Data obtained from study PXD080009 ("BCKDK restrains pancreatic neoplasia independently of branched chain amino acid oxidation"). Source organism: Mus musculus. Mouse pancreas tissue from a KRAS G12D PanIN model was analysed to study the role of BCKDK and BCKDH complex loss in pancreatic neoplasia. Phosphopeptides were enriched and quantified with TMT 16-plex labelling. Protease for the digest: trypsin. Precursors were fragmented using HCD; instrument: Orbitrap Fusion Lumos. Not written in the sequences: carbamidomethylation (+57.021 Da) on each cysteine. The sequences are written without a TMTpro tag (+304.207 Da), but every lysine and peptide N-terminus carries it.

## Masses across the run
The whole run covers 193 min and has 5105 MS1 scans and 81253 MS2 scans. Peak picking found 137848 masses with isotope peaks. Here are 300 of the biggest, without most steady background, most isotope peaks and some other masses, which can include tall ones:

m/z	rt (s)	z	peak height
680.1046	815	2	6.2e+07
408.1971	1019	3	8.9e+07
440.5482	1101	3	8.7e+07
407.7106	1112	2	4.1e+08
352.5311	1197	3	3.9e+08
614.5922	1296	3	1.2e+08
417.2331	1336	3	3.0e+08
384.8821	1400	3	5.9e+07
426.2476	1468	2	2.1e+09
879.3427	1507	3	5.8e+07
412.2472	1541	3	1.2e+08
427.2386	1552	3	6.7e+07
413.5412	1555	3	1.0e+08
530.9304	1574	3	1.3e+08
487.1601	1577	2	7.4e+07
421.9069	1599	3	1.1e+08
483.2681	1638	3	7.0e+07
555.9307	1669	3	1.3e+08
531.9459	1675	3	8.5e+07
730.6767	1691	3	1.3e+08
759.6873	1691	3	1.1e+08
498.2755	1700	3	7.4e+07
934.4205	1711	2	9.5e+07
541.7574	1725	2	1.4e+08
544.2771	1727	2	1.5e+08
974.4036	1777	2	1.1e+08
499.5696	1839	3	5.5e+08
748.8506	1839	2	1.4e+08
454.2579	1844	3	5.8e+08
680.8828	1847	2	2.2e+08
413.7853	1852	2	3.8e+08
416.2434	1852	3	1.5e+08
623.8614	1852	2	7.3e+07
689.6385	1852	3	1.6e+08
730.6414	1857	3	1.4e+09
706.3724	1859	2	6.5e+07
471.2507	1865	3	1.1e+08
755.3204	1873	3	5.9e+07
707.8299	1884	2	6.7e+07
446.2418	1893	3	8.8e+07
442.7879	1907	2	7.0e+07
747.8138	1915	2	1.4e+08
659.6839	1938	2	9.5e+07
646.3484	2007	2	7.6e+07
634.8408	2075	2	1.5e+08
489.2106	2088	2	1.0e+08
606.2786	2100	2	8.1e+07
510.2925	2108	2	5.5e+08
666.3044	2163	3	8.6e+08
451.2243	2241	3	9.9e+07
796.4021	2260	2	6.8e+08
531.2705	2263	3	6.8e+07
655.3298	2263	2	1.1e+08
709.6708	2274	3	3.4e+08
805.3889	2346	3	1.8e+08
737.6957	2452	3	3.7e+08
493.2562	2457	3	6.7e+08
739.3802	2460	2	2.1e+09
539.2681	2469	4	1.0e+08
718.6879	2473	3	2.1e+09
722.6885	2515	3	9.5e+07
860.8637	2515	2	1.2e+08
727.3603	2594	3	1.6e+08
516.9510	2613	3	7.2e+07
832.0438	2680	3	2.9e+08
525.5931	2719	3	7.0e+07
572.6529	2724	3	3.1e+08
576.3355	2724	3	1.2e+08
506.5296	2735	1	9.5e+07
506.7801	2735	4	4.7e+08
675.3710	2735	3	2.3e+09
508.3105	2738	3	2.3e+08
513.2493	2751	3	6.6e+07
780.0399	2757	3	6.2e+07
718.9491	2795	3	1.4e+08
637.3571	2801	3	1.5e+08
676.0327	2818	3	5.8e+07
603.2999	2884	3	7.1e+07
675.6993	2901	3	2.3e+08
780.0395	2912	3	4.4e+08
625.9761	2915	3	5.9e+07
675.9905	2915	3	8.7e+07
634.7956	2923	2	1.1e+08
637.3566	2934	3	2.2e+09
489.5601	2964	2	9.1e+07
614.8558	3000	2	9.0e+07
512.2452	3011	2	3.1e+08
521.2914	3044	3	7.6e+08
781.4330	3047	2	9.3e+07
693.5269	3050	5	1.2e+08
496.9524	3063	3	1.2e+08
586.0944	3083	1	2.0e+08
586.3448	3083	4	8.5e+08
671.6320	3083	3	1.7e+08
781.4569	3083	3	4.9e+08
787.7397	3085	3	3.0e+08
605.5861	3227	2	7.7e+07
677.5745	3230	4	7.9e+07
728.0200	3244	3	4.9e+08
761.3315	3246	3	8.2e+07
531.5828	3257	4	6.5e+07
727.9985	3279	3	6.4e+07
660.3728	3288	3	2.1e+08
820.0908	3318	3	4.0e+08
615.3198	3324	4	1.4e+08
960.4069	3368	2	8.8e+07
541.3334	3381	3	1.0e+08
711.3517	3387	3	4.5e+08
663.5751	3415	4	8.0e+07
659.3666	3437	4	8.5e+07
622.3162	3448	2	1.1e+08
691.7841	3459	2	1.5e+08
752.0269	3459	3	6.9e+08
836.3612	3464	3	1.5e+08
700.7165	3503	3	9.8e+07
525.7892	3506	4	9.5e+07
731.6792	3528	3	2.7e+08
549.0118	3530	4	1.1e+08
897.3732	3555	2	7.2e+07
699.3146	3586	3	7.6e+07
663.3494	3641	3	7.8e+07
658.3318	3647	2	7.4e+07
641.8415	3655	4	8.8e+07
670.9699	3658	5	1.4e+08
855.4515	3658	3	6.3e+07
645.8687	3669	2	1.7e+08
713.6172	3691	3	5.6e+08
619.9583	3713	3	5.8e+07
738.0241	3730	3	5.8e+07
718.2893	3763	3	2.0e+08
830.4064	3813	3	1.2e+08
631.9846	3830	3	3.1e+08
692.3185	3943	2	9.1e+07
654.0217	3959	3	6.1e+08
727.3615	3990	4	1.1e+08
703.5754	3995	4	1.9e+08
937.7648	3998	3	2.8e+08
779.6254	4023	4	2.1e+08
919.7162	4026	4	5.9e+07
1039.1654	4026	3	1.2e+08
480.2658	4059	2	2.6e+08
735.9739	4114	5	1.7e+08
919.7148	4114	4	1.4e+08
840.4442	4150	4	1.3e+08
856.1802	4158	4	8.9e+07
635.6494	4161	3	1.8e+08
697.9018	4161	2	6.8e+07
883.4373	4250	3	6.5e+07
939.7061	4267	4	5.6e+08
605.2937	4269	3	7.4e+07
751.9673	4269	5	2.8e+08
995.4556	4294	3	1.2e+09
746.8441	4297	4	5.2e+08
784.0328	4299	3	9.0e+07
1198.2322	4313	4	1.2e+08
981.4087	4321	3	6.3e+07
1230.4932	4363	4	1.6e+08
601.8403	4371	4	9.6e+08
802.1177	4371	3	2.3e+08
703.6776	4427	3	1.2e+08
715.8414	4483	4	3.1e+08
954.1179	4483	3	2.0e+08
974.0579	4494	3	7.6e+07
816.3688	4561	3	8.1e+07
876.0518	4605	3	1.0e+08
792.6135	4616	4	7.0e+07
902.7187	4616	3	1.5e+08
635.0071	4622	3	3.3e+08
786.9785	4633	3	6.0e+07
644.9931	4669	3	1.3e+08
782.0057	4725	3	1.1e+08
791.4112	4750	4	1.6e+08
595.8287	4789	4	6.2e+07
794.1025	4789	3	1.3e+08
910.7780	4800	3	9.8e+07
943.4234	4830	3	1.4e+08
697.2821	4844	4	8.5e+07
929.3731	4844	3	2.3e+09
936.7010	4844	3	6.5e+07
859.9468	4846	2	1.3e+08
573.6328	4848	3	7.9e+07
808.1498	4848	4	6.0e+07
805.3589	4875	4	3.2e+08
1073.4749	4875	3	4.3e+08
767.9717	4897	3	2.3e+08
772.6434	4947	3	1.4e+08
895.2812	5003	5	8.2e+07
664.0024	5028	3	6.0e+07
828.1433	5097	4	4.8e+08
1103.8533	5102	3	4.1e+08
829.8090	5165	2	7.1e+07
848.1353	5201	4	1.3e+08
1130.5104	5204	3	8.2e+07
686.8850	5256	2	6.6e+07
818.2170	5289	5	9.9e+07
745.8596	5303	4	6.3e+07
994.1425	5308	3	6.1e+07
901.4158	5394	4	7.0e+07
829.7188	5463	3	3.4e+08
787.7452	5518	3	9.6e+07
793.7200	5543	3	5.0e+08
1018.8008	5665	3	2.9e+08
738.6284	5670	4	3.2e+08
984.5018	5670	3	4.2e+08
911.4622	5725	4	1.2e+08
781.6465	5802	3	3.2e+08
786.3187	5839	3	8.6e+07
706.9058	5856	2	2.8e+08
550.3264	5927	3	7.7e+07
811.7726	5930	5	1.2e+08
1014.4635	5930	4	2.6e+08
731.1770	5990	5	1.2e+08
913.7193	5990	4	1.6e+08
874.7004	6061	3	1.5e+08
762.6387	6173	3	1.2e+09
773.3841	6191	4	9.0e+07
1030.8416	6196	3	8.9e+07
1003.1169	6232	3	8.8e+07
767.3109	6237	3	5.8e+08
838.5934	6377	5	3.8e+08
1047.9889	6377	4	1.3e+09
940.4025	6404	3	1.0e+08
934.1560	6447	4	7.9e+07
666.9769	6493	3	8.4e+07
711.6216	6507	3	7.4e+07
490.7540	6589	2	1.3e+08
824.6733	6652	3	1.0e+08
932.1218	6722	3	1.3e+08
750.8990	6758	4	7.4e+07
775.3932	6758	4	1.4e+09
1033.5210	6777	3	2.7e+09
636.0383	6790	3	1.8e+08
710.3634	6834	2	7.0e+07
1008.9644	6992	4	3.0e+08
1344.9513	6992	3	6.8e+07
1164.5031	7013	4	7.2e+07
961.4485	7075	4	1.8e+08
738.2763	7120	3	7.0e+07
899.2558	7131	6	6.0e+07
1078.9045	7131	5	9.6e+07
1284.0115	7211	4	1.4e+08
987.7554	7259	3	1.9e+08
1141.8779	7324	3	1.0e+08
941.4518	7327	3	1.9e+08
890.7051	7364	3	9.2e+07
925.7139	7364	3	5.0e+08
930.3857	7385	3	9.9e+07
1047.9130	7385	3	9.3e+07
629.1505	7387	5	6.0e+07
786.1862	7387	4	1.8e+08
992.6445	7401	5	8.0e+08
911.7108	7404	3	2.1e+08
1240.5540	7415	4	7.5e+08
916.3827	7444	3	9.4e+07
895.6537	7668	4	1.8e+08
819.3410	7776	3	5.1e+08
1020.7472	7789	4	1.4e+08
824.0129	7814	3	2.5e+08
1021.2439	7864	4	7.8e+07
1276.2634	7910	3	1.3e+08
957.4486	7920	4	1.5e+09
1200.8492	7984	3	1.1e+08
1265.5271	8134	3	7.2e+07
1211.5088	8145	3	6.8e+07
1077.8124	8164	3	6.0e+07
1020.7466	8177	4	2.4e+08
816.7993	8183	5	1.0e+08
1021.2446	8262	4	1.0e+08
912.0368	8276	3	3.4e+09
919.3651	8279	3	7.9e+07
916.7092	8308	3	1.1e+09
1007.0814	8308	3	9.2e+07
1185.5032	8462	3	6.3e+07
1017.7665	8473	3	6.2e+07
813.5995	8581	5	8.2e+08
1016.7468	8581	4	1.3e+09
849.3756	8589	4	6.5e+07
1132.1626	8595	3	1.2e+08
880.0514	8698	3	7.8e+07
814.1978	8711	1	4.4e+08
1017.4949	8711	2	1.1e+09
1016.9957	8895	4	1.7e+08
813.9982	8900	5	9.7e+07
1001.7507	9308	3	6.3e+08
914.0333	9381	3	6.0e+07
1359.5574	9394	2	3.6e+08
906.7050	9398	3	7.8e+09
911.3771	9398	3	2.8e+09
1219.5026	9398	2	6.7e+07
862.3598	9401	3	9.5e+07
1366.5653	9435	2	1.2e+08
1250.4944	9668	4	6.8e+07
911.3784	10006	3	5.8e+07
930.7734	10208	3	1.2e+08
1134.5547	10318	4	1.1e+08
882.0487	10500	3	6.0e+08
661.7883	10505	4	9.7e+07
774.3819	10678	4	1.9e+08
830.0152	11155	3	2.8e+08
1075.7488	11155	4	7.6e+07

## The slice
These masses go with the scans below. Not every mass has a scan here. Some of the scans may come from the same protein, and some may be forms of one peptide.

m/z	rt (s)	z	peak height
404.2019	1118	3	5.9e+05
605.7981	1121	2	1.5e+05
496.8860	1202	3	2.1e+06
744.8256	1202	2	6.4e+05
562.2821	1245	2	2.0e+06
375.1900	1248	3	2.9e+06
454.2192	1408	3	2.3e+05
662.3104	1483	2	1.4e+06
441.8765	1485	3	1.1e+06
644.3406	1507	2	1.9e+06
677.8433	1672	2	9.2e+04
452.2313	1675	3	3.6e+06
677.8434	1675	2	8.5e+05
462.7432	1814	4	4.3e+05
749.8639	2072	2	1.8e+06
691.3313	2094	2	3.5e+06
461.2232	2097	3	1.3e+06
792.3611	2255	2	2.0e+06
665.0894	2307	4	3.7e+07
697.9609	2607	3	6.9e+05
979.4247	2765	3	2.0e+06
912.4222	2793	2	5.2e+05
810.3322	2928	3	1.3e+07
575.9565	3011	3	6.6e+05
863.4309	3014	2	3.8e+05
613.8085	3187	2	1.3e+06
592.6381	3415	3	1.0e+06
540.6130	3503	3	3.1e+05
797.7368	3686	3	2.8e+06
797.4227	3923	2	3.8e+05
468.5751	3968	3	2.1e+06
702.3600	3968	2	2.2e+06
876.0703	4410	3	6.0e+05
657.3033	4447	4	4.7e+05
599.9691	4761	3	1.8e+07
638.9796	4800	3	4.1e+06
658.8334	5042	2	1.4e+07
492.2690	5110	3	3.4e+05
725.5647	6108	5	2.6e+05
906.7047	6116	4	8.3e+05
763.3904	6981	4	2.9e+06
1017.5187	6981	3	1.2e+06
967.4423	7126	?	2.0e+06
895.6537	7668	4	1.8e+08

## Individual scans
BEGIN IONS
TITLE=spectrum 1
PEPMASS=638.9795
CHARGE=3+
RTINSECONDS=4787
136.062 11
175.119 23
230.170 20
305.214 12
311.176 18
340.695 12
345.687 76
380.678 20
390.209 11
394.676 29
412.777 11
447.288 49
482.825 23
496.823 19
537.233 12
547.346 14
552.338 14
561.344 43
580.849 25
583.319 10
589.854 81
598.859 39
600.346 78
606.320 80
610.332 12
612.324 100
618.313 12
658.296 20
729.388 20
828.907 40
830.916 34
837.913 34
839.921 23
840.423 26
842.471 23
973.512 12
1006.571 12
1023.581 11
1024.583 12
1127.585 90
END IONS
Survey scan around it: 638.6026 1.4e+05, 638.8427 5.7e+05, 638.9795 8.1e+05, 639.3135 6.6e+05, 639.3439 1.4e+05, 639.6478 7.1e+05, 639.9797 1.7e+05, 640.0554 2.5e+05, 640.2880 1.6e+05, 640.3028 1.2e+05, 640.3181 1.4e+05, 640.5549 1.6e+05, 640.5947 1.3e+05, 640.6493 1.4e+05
Annotated peaks: y11 1127.585, precursor-98^3+ 606.320, y6 600.346, b3-98^2+ 345.687, b3^2+ 394.676, y8 842.471, y1 175.119, y7 729.388, b8^2+ 658.296, b2^2+ 311.176, whole tag 305.214, y9 973.512, b6^2+ 537.233, y4 390.209, y6-17 583.319
Best match: CRS(ph)PGMLEPLGSAR (0.99)
Source protein: Serine/arginine repetitive matrix protein 2 (Srrm2, Q8BTI8)

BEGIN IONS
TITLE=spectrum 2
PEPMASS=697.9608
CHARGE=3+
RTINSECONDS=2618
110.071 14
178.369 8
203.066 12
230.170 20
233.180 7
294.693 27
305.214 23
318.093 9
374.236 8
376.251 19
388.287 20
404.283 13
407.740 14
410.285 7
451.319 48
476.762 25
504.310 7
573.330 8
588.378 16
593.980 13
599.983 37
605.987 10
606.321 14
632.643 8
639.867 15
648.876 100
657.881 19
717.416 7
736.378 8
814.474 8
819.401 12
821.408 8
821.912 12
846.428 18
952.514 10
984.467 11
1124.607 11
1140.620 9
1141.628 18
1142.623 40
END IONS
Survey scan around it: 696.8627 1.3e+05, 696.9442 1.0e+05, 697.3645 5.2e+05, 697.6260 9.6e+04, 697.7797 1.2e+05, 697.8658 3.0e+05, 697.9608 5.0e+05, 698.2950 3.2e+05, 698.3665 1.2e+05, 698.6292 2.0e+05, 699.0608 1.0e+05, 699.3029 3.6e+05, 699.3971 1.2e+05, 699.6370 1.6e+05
Annotated peaks: y1 451.319, y2^2+ 294.693, whole tag 305.214, b1 376.251, b6-98 846.428, y2 588.378, y4^2+ 407.740, immonium H 110.071, y4 814.474, b3-98 573.330, y3 717.416, b2 504.310
Best match: AQS(ph)GTDS(ph)S(ph)PEHK (0.75) / AQSGT(ph)DS(ph)S(ph)PEHK (0.20)
The site of the modification is ambiguous.
Source protein: Serine/arginine repetitive matrix protein 2 (Srrm2, Q8BTI8)

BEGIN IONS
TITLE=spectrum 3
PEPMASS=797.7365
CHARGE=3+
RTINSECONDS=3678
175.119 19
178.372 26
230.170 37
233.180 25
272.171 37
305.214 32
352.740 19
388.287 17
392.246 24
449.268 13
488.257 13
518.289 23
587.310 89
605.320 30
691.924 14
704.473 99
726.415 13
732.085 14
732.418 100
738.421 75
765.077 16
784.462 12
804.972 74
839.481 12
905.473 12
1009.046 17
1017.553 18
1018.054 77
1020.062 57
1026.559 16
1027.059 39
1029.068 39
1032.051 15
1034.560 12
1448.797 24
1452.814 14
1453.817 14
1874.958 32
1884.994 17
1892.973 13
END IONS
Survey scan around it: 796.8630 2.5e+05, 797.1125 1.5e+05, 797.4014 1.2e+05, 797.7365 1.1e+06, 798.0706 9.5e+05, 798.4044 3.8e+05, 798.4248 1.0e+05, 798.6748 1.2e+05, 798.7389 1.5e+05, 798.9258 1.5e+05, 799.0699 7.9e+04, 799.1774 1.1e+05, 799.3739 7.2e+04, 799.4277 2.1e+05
Annotated peaks: y3 704.473, y8^2+ 804.972, y2 272.171, whole tag 305.214, b1 392.246, b3-98 518.289, y3^2+ 352.740, y1 175.119, precursor-98^3+ 765.077, y6^2+ 691.924, b2 449.268, y9-98^2+ 839.481, internal PEMKD 905.473
Best match: SGS(ph)S(ph)PEMKDKPR (0.99)
Source protein: Serine/arginine repetitive matrix protein 2 (Srrm2, Q8BTI8)

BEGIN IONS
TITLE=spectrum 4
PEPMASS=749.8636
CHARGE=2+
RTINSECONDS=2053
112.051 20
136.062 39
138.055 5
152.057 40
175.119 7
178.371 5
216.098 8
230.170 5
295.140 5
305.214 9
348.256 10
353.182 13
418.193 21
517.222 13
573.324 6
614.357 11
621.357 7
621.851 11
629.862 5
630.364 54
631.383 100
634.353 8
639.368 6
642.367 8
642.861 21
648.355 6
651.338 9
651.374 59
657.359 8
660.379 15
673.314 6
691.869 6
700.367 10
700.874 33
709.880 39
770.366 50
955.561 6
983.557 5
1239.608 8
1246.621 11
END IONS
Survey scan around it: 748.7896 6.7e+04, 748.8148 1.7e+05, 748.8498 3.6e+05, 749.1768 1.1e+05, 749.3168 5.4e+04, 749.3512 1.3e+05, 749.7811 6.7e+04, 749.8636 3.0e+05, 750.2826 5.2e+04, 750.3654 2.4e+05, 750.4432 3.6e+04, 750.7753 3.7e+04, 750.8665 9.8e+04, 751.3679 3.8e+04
Annotated peaks: b3-98 631.383, y8 770.366, precursor-98^2+ 700.874, y4 418.193, internal PPSA 353.182, whole tag 305.214, y2-18 216.098, y7 673.314, b10-98^2+ 648.355, b7-98 983.557
Best match: SRT(ph)PPSAPSQS (0.40) / S(ph)RTPPSAPSQS (0.30)
The site of the modification is ambiguous.
Source protein: Serine/arginine repetitive matrix protein 2 (Srrm2, Q8BTI8), if the peptide is right

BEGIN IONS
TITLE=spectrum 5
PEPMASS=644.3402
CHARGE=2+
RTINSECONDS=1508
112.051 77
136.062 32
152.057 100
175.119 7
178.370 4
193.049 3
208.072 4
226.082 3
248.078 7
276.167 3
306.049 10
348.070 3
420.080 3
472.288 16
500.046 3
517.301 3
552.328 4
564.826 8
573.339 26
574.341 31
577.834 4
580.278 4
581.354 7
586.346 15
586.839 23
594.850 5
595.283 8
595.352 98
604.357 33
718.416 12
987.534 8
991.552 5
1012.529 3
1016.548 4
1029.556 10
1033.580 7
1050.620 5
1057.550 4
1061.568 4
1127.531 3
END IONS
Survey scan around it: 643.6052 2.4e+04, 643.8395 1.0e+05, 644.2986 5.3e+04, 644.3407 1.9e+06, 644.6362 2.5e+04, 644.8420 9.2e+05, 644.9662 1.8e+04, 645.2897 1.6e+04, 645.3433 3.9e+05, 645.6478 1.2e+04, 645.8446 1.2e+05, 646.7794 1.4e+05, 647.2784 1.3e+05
Annotated peaks: precursor-98^2+ 595.352, y4 472.288, b4-98 718.416, y1 175.119, b6 1012.529, y2 276.167
Best match: SRTS(ph)PVTR (0.65) / S(ph)RTSPVTR (0.20)
The site of the modification is ambiguous.
Source protein: Serine/arginine repetitive matrix protein 2 (Srrm2, Q8BTI8)

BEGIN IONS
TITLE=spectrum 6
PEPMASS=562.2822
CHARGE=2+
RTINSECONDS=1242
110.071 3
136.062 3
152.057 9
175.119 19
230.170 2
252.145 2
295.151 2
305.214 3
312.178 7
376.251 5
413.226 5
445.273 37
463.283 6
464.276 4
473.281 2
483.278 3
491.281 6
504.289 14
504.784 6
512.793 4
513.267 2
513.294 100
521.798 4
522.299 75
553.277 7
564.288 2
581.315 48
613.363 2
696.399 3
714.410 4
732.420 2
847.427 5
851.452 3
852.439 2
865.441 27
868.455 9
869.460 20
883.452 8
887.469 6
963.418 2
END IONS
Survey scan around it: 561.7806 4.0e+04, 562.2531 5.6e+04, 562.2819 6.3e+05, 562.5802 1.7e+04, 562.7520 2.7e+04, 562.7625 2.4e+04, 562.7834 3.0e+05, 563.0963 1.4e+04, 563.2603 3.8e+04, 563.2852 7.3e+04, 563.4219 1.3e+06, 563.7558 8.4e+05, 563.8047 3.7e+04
Annotated peaks: precursor-98^2+ 513.294, y5 581.315, b2-98 445.273, y1 175.119, precursor-18^2+ 553.277, y2 312.178, b1 376.251, y3 413.226, b5-98 714.410, immonium H 110.071, whole tag 305.214, y5-17 564.288, b4-98 613.363, y2-17 295.151
Best match: AS(ph)PATHR (0.99)
Source protein: Serine/arginine repetitive matrix protein 2 (Srrm2, Q8BTI8)

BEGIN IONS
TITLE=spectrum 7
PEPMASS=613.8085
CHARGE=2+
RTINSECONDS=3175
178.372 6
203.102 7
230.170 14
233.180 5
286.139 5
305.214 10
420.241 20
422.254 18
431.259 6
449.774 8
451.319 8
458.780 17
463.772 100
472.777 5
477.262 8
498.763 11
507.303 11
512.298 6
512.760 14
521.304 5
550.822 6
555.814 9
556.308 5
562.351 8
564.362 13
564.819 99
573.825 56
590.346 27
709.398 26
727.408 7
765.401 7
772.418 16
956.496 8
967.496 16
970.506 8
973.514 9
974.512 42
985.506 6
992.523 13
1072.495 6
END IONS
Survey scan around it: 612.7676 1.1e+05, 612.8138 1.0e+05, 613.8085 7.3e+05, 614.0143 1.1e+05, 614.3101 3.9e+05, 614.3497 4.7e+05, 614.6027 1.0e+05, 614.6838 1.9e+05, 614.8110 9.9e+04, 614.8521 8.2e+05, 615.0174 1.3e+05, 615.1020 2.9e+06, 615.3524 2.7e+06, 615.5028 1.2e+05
Annotated peaks: b6-98^2+ 463.772, precursor-98^2+ 564.819, b3 590.346, y7-98 709.398, b1 420.241, b5^2+ 422.254, b6^2+ 512.760, whole tag 305.214, b2 477.262, a3 562.351, y2 203.102, b7-98^2+ 512.298, y3-98 286.139
Best match: DGLPRT(ph)PS (0.99)
Source protein: Serine/arginine repetitive matrix protein 2 (Srrm2, Q8BTI8)

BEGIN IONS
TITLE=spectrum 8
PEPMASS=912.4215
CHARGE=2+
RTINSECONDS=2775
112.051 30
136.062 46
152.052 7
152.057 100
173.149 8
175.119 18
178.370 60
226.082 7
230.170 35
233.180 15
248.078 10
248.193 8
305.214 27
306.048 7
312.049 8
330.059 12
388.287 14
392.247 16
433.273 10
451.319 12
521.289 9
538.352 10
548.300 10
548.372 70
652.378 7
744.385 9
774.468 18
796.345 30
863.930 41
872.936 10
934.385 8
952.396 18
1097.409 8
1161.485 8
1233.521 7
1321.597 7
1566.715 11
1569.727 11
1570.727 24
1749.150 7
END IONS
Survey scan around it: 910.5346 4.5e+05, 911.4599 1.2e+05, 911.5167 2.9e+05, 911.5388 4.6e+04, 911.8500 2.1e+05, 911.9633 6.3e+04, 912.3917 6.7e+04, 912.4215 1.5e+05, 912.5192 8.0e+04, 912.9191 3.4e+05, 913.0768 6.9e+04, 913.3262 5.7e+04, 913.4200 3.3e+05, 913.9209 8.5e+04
Annotated peaks: y2 548.372, b4 796.345, whole tag 305.214, y4 774.468, b6-98 952.396, b1 392.247, y1 451.319, b2 521.289
Best match: SECDSS(ph)PEPK (0.65) / SECDS(ph)SPEPK (0.35)
The site of the modification is ambiguous.
Source protein: Serine/arginine repetitive matrix protein 2 (Srrm2, Q8BTI8)

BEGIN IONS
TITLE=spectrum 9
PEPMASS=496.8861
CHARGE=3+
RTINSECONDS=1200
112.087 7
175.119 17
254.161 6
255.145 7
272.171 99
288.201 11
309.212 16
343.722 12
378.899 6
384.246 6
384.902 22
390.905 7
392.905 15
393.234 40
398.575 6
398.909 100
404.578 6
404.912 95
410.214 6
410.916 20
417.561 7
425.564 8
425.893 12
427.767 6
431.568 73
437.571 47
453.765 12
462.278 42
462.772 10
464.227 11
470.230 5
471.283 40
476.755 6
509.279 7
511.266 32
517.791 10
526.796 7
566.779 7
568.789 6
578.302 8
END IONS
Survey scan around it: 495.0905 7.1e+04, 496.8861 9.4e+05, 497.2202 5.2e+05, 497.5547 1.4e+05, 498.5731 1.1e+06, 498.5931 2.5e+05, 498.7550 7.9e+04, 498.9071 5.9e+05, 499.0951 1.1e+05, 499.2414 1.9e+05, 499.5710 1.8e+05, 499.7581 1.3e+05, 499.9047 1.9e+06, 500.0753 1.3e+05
Annotated peaks: y2 272.171, y1 175.119, b2^2+ 309.212, b3-98^2+ 343.722, precursor-98^3+ 464.227, y2-17 255.145, immonium R-17 112.087, b5-98^2+ 476.755, y2-18 254.161
Best match: RRS(ph)VS(ph)S(ph)PR (0.99)
Source protein: Serine/arginine repetitive matrix protein 2 (Srrm2, Q8BTI8)

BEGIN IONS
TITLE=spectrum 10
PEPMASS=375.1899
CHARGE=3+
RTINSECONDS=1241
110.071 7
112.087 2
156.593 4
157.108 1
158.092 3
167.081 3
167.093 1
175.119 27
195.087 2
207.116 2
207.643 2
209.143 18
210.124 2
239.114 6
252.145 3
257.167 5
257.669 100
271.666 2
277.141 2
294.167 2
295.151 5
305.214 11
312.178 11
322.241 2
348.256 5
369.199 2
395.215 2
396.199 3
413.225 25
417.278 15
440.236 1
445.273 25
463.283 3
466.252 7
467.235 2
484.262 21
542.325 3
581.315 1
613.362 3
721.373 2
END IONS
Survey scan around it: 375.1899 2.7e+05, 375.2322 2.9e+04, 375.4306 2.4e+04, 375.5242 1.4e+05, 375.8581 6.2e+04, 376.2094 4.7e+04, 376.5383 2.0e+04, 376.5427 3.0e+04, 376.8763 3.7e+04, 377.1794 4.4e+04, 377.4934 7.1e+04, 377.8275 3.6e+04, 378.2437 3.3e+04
The same neutral mass as scan 6, at another charge and at about the same time. The peaks in common include scan 6's y1, y2, y3 and y5.
Annotated peaks: y1 175.119, y3 413.225, b2-98 445.273, y4 484.262, y2 312.178, whole tag 305.214, y4-18 466.252, immonium H 110.071, internal TH 239.114, a1 348.256, y2-17 295.151, y2^2+ 156.593, y1-17 158.092, b3-98 542.325, b4-98 613.362, y3-17 396.199, y3-18 395.215, y4-17 467.235, y2-18 294.167, immonium R-17 112.087, y3^2+ 207.116, y5 581.315, y1-18 157.108
Best match: AS(ph)PATHR (0.99)
Source protein: Serine/arginine repetitive matrix protein 2 (Srrm2, Q8BTI8)

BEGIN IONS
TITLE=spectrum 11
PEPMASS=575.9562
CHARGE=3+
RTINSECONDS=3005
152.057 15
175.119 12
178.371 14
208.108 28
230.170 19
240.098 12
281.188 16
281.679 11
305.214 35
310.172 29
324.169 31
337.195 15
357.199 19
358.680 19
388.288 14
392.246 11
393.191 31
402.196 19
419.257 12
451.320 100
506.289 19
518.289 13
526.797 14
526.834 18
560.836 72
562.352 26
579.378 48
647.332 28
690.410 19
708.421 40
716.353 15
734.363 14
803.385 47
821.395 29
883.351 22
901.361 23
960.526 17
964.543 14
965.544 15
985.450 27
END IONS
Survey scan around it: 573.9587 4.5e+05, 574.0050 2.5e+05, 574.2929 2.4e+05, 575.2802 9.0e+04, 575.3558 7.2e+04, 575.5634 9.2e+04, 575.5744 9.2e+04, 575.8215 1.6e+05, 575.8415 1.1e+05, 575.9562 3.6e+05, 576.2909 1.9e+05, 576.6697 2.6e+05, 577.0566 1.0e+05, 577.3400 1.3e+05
Annotated peaks: y1 451.320, y2 579.378, y3 708.421, whole tag 305.214, b6-98 821.395, b4-98 647.332, y2-17 562.352, b6-18 901.361, y3-18 690.410, y6-17 M+1 965.544, b5-98 734.363, y6-17 964.543, b3-98 518.289, b1 392.246, y2-17^2+ 281.679
Best match: SGS(ph)ESSVEQK (0.95)
Source protein: Serine/arginine repetitive matrix protein 2 (Srrm2, Q8BTI8)

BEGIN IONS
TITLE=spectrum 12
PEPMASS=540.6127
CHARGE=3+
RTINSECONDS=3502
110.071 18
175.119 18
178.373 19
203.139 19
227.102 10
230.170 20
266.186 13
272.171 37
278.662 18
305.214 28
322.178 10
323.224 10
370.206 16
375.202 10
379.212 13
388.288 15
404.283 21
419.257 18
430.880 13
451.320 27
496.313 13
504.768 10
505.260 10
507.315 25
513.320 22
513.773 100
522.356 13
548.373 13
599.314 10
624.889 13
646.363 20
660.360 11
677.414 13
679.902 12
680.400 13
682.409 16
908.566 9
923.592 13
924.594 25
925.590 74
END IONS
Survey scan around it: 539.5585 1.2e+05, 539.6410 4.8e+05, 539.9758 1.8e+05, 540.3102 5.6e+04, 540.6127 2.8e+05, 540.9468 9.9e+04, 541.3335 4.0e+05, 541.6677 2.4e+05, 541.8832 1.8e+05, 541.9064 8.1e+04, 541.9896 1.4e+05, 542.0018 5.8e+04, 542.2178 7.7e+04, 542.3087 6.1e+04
Annotated peaks: b7-98^2+ 513.773, whole tag 305.214, y2 203.139, b2^2+ 278.662, b1 419.257, immonium H 110.071, y5 496.313, b10-98^2+ 660.360, b3^2+ 322.178
Best match: NHSGSRT(ph)PPVAL (0.40) / NHSGS(ph)RTPPVAL (0.15)
The site of the modification is ambiguous.
Source protein: Serine/arginine repetitive matrix protein 2 (Srrm2, Q8BTI8), if the peptide is right

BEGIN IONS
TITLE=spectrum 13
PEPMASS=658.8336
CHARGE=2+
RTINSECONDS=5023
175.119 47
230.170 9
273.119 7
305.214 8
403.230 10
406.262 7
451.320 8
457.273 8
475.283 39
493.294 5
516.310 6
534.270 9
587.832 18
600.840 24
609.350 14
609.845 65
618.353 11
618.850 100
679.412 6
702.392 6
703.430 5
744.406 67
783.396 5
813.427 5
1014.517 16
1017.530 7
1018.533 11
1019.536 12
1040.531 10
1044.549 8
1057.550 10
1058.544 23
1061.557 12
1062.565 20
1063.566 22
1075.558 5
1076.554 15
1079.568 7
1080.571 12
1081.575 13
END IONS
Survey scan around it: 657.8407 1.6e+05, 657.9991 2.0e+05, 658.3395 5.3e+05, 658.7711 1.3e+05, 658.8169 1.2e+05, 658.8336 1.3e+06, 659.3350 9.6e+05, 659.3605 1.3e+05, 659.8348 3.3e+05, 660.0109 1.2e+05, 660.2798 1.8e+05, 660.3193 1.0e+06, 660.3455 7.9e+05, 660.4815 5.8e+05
Annotated peaks: y6 744.406, precursor-98^2+ 609.845, y1 175.119, b2-98 475.283, y3 403.230, y4 534.270, whole tag 305.214, b1 406.262, y2-17 273.119, b4 783.396, y7-98 813.427
Best match: TS(ph)PLMLDR (0.99)
Source protein: Serine/arginine repetitive matrix protein 2 (Srrm2, Q8BTI8)

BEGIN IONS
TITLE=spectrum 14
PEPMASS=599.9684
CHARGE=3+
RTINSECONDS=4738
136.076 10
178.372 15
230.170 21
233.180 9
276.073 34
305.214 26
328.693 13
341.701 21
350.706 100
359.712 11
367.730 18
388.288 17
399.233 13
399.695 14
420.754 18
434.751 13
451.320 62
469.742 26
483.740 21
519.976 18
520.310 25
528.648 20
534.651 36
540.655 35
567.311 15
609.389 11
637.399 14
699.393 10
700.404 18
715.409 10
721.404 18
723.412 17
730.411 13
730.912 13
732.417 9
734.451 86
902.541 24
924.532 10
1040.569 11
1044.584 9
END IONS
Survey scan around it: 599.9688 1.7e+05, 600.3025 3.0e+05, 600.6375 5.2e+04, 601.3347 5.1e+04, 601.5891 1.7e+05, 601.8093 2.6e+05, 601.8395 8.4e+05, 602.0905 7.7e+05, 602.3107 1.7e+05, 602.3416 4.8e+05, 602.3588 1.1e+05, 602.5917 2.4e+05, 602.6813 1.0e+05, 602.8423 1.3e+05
Annotated peaks: y3 734.451, y1 451.320, whole tag 305.214, y5 902.541, b6-98^2+ 483.740, y3^2+ 367.730, precursor-98^3+ 567.311, y2 637.399, b4-98^2+ 399.695
Best match: S(ph)RTS(ph)PAPWK (0.80) / SRT(ph)S(ph)PAPWK (0.10) / S(ph)RT(ph)SPAPWK (0.05)
The site of the modification is ambiguous.
Source protein: Serine/arginine repetitive matrix protein 2 (Srrm2, Q8BTI8)

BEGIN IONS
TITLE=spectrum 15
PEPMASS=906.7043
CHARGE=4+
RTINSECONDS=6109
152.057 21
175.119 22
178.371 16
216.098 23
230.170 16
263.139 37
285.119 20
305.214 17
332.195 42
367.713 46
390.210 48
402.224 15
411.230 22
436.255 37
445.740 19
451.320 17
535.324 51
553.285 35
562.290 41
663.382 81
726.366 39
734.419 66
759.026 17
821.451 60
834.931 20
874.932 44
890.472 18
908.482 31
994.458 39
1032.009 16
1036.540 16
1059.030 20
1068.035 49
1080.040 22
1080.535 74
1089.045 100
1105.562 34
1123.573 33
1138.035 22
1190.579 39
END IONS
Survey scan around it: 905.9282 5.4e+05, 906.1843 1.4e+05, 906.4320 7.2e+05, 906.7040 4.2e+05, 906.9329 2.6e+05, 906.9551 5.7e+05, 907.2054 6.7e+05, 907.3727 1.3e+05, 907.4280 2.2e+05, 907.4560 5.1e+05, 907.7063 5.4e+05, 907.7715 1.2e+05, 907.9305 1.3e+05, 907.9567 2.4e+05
Annotated peaks: y20-98^2+ 1089.045, b3 663.382, b4 734.419, b5 821.451, b2 535.324, y3 390.210, y9 994.458, y11 1190.579, b1 436.255, b8-18 1105.562, b8 1123.573, b6 908.482, internal SQ 216.098, y1 175.119, y20^2+ 1138.035, y15-98^2+ 834.931, b6-18 890.472, whole tag 305.214, y20^3+ 759.026, b7 1036.540
Best match: MVQASSQSLLPPAQDRPRS(ph)PVPSAFSDQSR (0.90)
Source protein: Serine/arginine repetitive matrix protein 2 (Srrm2, Q8BTI8)

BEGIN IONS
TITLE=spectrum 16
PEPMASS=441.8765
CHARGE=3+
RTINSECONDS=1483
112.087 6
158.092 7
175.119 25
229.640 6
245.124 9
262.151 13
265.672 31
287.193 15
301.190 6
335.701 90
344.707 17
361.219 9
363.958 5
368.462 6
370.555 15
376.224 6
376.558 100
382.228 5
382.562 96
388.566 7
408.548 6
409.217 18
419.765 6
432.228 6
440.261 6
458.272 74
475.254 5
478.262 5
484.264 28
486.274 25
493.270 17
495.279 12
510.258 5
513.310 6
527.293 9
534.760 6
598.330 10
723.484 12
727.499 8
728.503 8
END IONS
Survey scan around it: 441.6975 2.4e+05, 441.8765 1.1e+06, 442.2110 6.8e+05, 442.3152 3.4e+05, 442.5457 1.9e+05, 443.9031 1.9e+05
Annotated peaks: y4 458.272, b2-98^2+ 265.672, y1 175.119, precursor-98^3+ 409.217, y2 262.151, y6-98 598.330, y3 361.219, y5-98 527.293, y2-17 245.124, y1-17 158.092, b3-98^2+ 301.190, immonium R-17 112.087, y4-18 440.261, y4^2+ 229.640
Best match: S(ph)RAS(ph)PVSR (0.99)
Source protein: Serine/arginine repetitive matrix protein 2 (Srrm2, Q8BTI8)

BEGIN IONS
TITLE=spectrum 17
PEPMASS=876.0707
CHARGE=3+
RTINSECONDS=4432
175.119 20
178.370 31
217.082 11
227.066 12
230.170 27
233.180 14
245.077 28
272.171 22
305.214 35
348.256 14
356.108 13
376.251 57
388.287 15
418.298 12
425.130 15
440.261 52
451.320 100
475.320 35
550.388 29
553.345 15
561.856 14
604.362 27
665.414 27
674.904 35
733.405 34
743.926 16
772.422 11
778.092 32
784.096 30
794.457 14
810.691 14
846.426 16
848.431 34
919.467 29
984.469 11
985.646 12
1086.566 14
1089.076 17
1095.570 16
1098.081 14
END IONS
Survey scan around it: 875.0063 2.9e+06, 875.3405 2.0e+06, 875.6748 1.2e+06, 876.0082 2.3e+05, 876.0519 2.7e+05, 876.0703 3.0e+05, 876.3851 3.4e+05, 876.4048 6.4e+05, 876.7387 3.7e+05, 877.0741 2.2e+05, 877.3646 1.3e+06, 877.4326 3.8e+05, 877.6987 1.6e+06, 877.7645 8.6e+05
Annotated peaks: b1 376.251, y4 440.261, whole tag 305.214, y9^2+ 674.904, y2 272.171, y1 175.119, b6-98 846.426, y5 553.345, y7^2+ 561.856, a1 348.256, y6 985.646
Best match: AQS(ph)GTDS(ph)S(ph)PEHKIPAPR (0.65) / AQSGT(ph)DS(ph)S(ph)PEHKIPAPR (0.30)
The site of the modification is ambiguous.
Source protein: Serine/arginine repetitive matrix protein 2 (Srrm2, Q8BTI8)

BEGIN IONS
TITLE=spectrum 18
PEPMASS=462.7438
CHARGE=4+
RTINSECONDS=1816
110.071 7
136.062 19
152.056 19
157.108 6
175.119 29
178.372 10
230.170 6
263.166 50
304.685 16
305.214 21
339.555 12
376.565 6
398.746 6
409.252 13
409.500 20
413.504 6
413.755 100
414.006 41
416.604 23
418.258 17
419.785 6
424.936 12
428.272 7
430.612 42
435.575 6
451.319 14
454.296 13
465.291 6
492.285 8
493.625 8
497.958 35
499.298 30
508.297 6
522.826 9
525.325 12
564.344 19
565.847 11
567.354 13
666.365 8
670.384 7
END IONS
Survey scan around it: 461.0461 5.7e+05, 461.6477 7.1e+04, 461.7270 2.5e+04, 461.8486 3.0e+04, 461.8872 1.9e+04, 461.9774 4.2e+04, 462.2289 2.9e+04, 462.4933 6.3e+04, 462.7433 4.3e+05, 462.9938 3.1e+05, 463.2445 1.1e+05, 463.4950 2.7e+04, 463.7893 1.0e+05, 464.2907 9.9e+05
Annotated peaks: y4^2+ 263.166, y1 175.119, whole tag 305.214, y5-98^2+ 304.685, b3-98^2+ 454.296, y4 525.325, b4-98^2+ 522.826, immonium H 110.071, y3 428.272, y4-17 508.297, y1-18 157.108, b2^2+ 419.785
Best match: TKS(ph)HT(ph)PPRR (0.80) / T(ph)KSHT(ph)PPRR (0.15)
The site of the modification is ambiguous.
Source protein: Serine/arginine repetitive matrix protein 2 (Srrm2, Q8BTI8)

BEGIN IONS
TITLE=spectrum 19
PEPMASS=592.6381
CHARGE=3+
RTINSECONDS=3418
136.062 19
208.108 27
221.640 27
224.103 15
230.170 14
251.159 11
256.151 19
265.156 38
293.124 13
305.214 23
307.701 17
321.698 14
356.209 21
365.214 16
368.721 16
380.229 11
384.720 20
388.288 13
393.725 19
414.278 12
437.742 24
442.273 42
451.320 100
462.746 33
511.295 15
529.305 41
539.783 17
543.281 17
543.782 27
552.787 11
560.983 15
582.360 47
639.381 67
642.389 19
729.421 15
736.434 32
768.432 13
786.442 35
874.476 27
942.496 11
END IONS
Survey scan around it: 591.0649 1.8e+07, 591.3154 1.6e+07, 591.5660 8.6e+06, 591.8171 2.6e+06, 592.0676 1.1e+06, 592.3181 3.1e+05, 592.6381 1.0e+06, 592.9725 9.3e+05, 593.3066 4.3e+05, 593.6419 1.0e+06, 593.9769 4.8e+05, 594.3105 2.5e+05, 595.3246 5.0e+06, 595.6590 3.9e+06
Annotated peaks: y1 451.320, y3 639.381, y2 582.360, b1 442.273, b2 529.305, b2^2+ 265.156, b5 786.442, y4 736.434, b1^2+ 221.640, whole tag 305.214, b4-18^2+ 356.209, b5-18^2+ 384.720, b3 642.389, b2-18^2+ 256.151, b5^2+ 393.725, y4^2+ 368.721, b4^2+ 365.214, b2-18 511.295, b4 729.421, b3^2+ 321.698, b5-18 768.432, a1 414.278, b7-98 942.496
Best match: HSLSGSS(ph)PGMK (0.85) / HSLSGS(ph)SPGMK (0.15)
The site of the modification is ambiguous.
Source protein: Serine/arginine repetitive matrix protein 2 (Srrm2, Q8BTI8)

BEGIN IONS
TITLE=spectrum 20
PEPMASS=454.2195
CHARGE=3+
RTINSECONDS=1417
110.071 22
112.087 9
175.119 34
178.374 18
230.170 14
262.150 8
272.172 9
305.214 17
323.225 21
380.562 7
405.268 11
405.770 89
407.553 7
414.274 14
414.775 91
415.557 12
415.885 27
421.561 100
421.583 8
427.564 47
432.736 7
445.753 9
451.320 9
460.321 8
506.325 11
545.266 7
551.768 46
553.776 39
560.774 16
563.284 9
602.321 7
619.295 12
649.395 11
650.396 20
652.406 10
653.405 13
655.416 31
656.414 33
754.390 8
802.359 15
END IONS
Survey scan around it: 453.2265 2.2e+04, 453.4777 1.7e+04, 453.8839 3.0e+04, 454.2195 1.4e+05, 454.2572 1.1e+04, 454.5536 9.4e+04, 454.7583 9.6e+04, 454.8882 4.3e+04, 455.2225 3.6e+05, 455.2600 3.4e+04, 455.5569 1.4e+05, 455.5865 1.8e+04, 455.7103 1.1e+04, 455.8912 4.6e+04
Annotated peaks: precursor-98^3+ 421.561, y1 175.119, immonium H 110.071, whole tag 305.214, y8-98 802.359, y5 619.295, immonium R-17 112.087, y2 262.150, b6-98^2+ 432.736
Best match: RGGS(ph)GYHSR (0.90)
Source protein: Serine/arginine repetitive matrix protein 2 (Srrm2, Q8BTI8)

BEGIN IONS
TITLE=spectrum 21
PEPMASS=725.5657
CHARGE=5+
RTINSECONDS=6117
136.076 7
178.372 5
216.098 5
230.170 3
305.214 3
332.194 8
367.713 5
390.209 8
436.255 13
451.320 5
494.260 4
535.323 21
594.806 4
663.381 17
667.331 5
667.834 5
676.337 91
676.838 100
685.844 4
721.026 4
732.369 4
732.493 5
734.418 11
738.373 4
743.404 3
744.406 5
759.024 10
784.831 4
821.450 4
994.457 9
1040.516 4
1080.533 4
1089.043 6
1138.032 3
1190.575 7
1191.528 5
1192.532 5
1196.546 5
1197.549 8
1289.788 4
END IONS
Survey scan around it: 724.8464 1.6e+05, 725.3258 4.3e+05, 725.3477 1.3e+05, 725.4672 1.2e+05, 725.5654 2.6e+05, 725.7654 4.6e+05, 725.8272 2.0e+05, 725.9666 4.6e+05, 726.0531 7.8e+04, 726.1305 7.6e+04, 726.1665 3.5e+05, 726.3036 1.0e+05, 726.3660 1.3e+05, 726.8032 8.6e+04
The same neutral mass as scan 15, in a different charge state and at about the same time. The peaks in common include scan 15's b3, b4, b5, y3, y9, y11, y20^2+ and y20^3+.
Annotated peaks: b2 535.323, b3 663.381, b1 436.255, b4 734.418, y20^3+ 759.024, y9 994.457, y3 390.209, y11 1190.575, y20-98^2+ 1089.043, b5 821.450, b26^3+ 1040.516, y20^2+ 1138.032, whole tag 305.214
Best match: MVQASSQSLLPPAQDRPRS(ph)PVPSAFSDQSR (0.90)
Source protein: Serine/arginine repetitive matrix protein 2 (Srrm2, Q8BTI8)

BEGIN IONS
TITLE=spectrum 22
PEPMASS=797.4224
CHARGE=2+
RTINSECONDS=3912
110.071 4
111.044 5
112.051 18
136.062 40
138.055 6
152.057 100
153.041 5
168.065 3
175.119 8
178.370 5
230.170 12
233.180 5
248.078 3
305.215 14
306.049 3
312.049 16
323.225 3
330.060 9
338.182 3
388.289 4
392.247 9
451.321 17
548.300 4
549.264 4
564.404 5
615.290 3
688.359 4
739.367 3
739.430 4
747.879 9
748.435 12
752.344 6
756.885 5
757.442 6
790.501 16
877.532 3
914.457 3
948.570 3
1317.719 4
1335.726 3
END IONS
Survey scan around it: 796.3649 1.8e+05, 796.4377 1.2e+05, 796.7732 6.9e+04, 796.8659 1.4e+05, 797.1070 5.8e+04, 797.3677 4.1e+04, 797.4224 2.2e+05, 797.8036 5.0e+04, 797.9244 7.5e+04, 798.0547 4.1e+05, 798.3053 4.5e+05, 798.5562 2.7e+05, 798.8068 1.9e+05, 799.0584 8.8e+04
Annotated peaks: y1 451.321, y4 790.501, whole tag 305.215, precursor-98^2+ 748.435, b1 392.247, y2 564.404, b3-98 548.300, y6 948.570, y5 877.532
Best match: SSS(ph)ASPELK (0.55) / SS(ph)SASPELK (0.40)
The site of the modification is ambiguous.
Source protein: Serine/arginine repetitive matrix protein 2 (Srrm2, Q8BTI8)

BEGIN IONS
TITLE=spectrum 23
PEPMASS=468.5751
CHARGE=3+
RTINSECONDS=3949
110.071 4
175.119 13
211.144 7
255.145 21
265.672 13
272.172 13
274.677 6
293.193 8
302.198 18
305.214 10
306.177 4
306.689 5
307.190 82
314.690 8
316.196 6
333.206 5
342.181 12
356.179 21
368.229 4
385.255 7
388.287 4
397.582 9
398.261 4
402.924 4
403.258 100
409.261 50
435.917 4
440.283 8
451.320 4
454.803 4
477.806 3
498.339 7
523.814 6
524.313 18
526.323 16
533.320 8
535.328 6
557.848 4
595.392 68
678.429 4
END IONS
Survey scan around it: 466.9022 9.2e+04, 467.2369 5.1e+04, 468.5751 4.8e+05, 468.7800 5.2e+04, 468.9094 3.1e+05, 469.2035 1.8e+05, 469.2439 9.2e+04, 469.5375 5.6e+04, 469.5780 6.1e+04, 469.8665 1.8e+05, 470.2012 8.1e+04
Annotated peaks: y5 595.392, y2-17 255.145, b3-98^2+ 356.179, y1 175.119, y2 272.172, b2-98^2+ 265.672, whole tag 305.214, y3 385.255, y4 498.339, precursor-98^3+ 435.917, y6-98 678.429, y3-17 368.229
Best match: S(ph)RT(ph)PLLPR (0.98)
Source protein: Serine/arginine repetitive matrix protein 2 (Srrm2, Q8BTI8)

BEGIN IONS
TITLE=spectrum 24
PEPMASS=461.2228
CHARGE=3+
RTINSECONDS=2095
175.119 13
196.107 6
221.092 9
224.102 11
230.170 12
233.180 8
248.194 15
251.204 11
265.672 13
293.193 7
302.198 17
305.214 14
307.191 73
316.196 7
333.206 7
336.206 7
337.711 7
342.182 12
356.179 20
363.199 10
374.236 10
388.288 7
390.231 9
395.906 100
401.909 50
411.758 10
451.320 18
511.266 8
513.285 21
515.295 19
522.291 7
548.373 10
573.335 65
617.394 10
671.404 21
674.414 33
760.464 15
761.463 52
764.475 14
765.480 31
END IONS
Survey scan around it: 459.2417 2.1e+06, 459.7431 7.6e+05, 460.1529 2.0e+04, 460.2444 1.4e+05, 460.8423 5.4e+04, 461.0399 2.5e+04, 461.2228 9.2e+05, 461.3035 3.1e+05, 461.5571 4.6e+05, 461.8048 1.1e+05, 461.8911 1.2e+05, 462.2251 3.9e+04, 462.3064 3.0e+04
Annotated peaks: y5 573.335, b3-98^2+ 356.179, whole tag 305.214, y1 175.119, b2-98^2+ 265.672, y3 363.199
Best match: S(ph)RT(ph)PLTSR (0.99)
Source protein: Serine/arginine repetitive matrix protein 2 (Srrm2, Q8BTI8)

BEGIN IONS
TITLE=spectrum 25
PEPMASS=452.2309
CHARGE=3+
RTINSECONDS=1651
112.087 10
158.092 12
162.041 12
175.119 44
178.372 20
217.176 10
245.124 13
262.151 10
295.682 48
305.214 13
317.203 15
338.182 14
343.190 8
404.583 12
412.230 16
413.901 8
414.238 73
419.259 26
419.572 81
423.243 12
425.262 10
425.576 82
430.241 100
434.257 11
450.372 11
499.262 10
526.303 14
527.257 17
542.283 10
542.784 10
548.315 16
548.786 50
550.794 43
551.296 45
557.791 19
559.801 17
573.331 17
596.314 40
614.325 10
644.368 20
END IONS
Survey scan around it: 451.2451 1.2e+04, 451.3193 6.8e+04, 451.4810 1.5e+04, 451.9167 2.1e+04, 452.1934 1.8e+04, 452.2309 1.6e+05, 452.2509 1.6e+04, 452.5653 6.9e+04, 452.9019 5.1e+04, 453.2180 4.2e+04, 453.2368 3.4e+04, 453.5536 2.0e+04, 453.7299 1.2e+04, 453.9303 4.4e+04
Annotated peaks: y4 430.241, precursor-98^3+ 419.572, b5-98^2+ 414.238, b2^2+ 295.682, y1 175.119, y6-98 596.314, b3-17 644.368, b2-17 573.331, y4-18 412.230, whole tag 305.214, y2-17 245.124, y1-17 158.092, b1 434.257, y2 262.151, y5-98 499.262, immonium R-17 112.087
Best match: ERAPS(ph)PASR (0.99)
Source protein: Serine/arginine repetitive matrix protein 2 (Srrm2, Q8BTI8)

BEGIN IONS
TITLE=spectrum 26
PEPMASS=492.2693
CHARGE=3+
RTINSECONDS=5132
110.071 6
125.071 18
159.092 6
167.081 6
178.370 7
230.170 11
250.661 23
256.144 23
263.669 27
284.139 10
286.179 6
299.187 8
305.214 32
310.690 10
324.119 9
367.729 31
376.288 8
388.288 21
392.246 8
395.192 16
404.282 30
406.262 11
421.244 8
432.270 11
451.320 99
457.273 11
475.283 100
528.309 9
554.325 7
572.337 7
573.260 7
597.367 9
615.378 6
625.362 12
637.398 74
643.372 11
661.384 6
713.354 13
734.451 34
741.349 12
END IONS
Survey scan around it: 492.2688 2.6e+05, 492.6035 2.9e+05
Annotated peaks: b2-98 475.283, y1 451.320, y2 637.398, y3 734.451, whole tag 305.214, y3^2+ 367.729, internal PW-28 256.144, a4 713.354, b4 741.349, b4-98 643.372, b1 406.262, internal PW 284.139, y2-17^2+ 310.690, b3-98 572.337, b2 573.260, immonium W 159.092
Best match: TS(ph)PAPWK (0.99)
Source protein: Serine/arginine repetitive matrix protein 2 (Srrm2, Q8BTI8)

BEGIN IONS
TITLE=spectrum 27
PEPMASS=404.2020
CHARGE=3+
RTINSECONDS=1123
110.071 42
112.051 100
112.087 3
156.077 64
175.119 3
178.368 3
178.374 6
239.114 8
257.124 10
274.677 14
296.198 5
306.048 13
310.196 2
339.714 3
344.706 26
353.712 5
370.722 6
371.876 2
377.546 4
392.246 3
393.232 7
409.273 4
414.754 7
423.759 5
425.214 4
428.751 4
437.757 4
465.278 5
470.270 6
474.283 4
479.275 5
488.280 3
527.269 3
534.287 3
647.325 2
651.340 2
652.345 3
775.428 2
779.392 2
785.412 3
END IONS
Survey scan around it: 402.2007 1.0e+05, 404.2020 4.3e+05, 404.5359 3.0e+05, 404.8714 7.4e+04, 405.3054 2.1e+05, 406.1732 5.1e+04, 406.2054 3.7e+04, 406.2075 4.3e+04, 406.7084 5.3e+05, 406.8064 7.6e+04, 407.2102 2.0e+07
Annotated peaks: y1 156.077, immonium H 110.071, b4-98^2+ 344.706, b2^2+ 274.677, y2 257.124, y2-18 239.114, b5-98^2+ 393.232, b7-98^2+ 479.275, y4 425.214, b6-98^2+ 428.751, b1 392.246, immonium R-17 112.087, b3^2+ 310.196
Best match: SRAS(ph)PATH (0.99)
Source protein: Serine/arginine repetitive matrix protein 2 (Srrm2, Q8BTI8)

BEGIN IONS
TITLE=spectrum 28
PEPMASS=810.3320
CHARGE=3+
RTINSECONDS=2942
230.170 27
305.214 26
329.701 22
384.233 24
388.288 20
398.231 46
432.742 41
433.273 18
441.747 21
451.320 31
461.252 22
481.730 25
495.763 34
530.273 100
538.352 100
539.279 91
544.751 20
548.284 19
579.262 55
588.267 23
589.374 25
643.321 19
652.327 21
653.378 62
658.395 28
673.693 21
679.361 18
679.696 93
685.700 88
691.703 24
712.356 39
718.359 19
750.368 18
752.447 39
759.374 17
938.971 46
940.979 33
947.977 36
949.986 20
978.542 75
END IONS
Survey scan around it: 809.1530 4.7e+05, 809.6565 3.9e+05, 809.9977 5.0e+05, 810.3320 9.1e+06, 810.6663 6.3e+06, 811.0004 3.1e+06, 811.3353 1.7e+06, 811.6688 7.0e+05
Annotated peaks: y2 538.352, y6 978.542, y3 653.378, b4-98^2+ 398.231, y4 752.447, y1 451.320, b3-98 658.395, whole tag 305.214, b5-98^2+ 481.730, b2 589.374, b3-98^2+ 329.701, b1 433.273
Best match: QRS(ph)HS(ph)GS(ph)S(ph)PEVDSK (0.99)
Source protein: Serine/arginine repetitive matrix protein 2 (Srrm2, Q8BTI8)

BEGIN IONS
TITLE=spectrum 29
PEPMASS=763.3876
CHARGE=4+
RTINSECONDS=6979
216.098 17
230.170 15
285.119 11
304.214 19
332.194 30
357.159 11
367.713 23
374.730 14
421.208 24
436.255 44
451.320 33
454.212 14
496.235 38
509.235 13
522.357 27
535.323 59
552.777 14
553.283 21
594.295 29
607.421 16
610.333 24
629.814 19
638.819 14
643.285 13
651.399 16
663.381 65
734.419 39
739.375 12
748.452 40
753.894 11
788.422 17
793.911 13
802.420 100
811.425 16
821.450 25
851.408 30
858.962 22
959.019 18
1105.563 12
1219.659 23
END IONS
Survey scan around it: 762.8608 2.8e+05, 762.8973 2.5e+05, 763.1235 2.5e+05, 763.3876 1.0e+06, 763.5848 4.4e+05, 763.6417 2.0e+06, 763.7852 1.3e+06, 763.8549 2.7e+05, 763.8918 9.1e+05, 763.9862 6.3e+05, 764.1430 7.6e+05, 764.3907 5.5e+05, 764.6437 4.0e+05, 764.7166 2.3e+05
Compared with scan 15, the neutral mass is about 573.27 Da lighter. Recurring here: that scan's b1, b2, b3, b4 and b5. Shifted by that mass, divided by the ion's charge: scan 15's y20^2+ to 851.408 (y15^2+ here).
Annotated peaks: y15-98^2+ 802.420, b3 663.381, b2 535.323, b1 436.255, b4 734.419, y15^2+ 851.408, b5 821.450, y4 421.208, y16-98^2+ 858.962, y23^4+ 629.814, y18-98^2+ 959.019, internal SQ 216.098, internal PPAQD 509.235, b8-18 1105.563, y14-98^2+ 753.894
Best match: MVQASSQSLLPPAQDRPRS(ph)PVPSAF (0.90)
Source protein: Serine/arginine repetitive matrix protein 2 (Srrm2, Q8BTI8)

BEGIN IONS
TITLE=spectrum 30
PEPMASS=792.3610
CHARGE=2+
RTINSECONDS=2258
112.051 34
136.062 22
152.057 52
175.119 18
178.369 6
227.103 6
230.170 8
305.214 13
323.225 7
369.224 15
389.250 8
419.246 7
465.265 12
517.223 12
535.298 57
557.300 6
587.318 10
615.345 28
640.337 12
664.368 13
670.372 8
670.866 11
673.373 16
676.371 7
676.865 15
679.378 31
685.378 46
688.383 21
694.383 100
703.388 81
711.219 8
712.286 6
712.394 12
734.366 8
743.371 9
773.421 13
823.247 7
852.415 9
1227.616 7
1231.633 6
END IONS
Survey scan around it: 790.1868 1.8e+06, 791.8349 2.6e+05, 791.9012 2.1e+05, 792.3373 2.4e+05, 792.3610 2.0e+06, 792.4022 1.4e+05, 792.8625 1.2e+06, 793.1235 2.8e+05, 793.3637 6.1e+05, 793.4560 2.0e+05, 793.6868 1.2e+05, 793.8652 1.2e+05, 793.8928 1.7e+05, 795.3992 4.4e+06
Annotated peaks: y5 615.345, y1 175.119, whole tag 305.214, precursor-98^2+ 743.371, y3 389.250
Best match: S(ph)SRSS(ph)PELTR (0.30) / SS(ph)RSS(ph)PELTR (0.15) / SSRS(ph)S(ph)PELTR (0.15) / S(ph)SRS(ph)SPELTR (0.10)
The site of the modification is ambiguous.
Source protein: Serine/arginine repetitive matrix protein 2 (Srrm2, Q8BTI8), if the peptide is right

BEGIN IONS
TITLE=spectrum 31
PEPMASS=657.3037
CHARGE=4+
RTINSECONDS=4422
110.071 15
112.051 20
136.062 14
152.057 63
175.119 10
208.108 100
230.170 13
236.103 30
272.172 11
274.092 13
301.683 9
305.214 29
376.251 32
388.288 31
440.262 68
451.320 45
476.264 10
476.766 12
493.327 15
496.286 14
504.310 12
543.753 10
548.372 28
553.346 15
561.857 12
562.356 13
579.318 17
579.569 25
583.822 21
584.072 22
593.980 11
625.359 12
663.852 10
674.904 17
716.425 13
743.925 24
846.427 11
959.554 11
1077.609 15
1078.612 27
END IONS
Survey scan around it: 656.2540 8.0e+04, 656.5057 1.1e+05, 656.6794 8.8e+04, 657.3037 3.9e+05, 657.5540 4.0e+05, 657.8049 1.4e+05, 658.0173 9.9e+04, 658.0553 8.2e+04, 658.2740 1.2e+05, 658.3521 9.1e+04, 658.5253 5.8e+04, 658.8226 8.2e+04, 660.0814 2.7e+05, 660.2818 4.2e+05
Annotated peaks: y4 440.262, b1 376.251, whole tag 305.214, y9^2+ 674.904, y6^2+ 493.327, y5 553.346, immonium H 110.071, y7^2+ M+1 562.356, y7^2+ 561.857, b2 504.310, b6-98 846.427, y2 272.172, y1 175.119
Best match: AQS(ph)GTDS(ph)S(ph)PEHKIPAPR (0.70) / AQSGT(ph)DS(ph)S(ph)PEHKIPAPR (0.25)
The site of the modification is ambiguous.
Source protein: Serine/arginine repetitive matrix protein 2 (Srrm2, Q8BTI8)

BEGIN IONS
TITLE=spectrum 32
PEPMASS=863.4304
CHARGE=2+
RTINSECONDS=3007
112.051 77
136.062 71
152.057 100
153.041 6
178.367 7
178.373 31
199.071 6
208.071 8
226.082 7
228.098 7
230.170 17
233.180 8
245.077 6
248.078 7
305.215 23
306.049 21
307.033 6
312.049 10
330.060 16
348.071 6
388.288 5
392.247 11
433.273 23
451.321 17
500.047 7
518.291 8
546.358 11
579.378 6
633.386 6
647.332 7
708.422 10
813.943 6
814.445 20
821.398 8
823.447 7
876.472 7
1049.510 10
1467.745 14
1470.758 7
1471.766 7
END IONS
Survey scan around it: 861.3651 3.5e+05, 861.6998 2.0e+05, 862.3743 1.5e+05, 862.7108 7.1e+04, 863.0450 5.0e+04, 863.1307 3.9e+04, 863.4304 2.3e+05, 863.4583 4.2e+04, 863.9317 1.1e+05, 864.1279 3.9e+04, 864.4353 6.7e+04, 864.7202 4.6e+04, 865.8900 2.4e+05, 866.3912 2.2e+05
Same neutral mass as scan 11, in a different charge state and at about the same time. The peaks in common include scan 11's b1, y1, y2 and y3.
Annotated peaks: whole tag 305.215, precursor-98^2+ 814.445, y1 451.321, b1 392.247, y3 708.422, b8-98 1049.510, b3-98 518.291, b6-98 821.398, b4-98 647.332, y2 579.378
Best match: SGS(ph)ESSVEQK (0.80) / SGSES(ph)SVEQK (0.10) / SGSESS(ph)VEQK (0.05)
The site of the modification is ambiguous.
Source protein: Serine/arginine repetitive matrix protein 2 (Srrm2, Q8BTI8)

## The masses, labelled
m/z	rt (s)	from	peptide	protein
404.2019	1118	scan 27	SRAS(ph)PATH	Srrm2
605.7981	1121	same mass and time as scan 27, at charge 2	SRAS(ph)PATH	Srrm2
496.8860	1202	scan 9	RRS(ph)VS(ph)S(ph)PR	Srrm2
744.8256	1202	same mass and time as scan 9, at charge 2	RRS(ph)VS(ph)S(ph)PR	Srrm2
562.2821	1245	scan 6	AS(ph)PATHR	Srrm2
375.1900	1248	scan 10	AS(ph)PATHR	Srrm2
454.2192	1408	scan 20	RGGS(ph)GYHSR	Srrm2
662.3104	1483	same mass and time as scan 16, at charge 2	S(ph)RAS(ph)PVSR	Srrm2
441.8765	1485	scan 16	S(ph)RAS(ph)PVSR	Srrm2
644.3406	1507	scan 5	SRTS(ph)PVTR (site uncertain)	Srrm2
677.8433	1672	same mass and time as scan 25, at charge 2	ERAPS(ph)PASR	Srrm2
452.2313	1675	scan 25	ERAPS(ph)PASR	Srrm2
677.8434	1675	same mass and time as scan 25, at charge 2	ERAPS(ph)PASR	Srrm2
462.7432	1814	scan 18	TKS(ph)HT(ph)PPRR (site uncertain)	Srrm2
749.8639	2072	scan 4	SRT(ph)PPSAPSQS (only a guess)	Srrm2, if the peptide is right
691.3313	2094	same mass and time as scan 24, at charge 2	S(ph)RT(ph)PLTSR	Srrm2
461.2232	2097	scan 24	S(ph)RT(ph)PLTSR	Srrm2
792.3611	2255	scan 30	S(ph)SRSS(ph)PELTR (only a guess)	Srrm2, if the peptide is right
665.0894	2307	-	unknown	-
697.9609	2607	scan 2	AQS(ph)GTDS(ph)S(ph)PEHK (site uncertain)	Srrm2
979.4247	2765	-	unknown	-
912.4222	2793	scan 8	SECDSS(ph)PEPK (site uncertain)	Srrm2
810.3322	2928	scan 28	QRS(ph)HS(ph)GS(ph)S(ph)PEVDSK	Srrm2
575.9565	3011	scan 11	SGS(ph)ESSVEQK	Srrm2
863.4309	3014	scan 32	SGS(ph)ESSVEQK (site uncertain)	Srrm2
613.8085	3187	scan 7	DGLPRT(ph)PS	Srrm2
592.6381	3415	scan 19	HSLSGSS(ph)PGMK (site uncertain)	Srrm2
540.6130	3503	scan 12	NHSGSRT(ph)PPVAL (only a guess)	Srrm2, if the peptide is right
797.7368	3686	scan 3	SGS(ph)S(ph)PEMKDKPR	Srrm2
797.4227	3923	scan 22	SSS(ph)ASPELK (site uncertain)	Srrm2
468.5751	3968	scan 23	S(ph)RT(ph)PLLPR	Srrm2
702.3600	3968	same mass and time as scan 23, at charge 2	S(ph)RT(ph)PLLPR	Srrm2
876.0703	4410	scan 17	AQS(ph)GTDS(ph)S(ph)PEHKIPAPR (site uncertain)	Srrm2
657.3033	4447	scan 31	AQS(ph)GTDS(ph)S(ph)PEHKIPAPR (site uncertain)	Srrm2
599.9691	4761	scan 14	S(ph)RTS(ph)PAPWK (site uncertain)	Srrm2
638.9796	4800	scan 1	CRS(ph)PGMLEPLGSAR	Srrm2
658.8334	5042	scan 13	TS(ph)PLMLDR	Srrm2
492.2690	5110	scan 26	TS(ph)PAPWK	Srrm2
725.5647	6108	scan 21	MVQASSQSLLPPAQDRPRS(ph)PVPSAFSDQSR	Srrm2
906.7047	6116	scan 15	MVQASSQSLLPPAQDRPRS(ph)PVPSAFSDQSR	Srrm2
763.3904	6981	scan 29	MVQASSQSLLPPAQDRPRS(ph)PVPSAF	Srrm2
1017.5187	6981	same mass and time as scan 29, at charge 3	MVQASSQSLLPPAQDRPRS(ph)PVPSAF	Srrm2
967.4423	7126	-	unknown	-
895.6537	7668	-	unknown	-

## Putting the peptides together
- Scans 1, 2, 3, 5, 6, 7, 8, 9, 10, 11, 13, 14, 15, 16, 17, 18, 19, 20, 21, 22, 23, 24, 25, 26, 27, 28, 29, 31 and 32: 25 peptides of Serine/arginine repetitive matrix protein 2 (Srrm2, Q8BTI8). These scans cover residues 1376-1392, 1413-1423, 1434-1443, 1473-1482, 1531-1544, 1554-1565, 1570-1586, 1636-1644, 1701-1708, 1771-1779, 1798-1805, 1810-1818, 1822-1830, 1866-1873, 1924-1931, 1984-1991, 2082-2095, 2350-2357 and 2377-2415 of its 2703 residues. Scans 4, 12 and 30 may belong here too.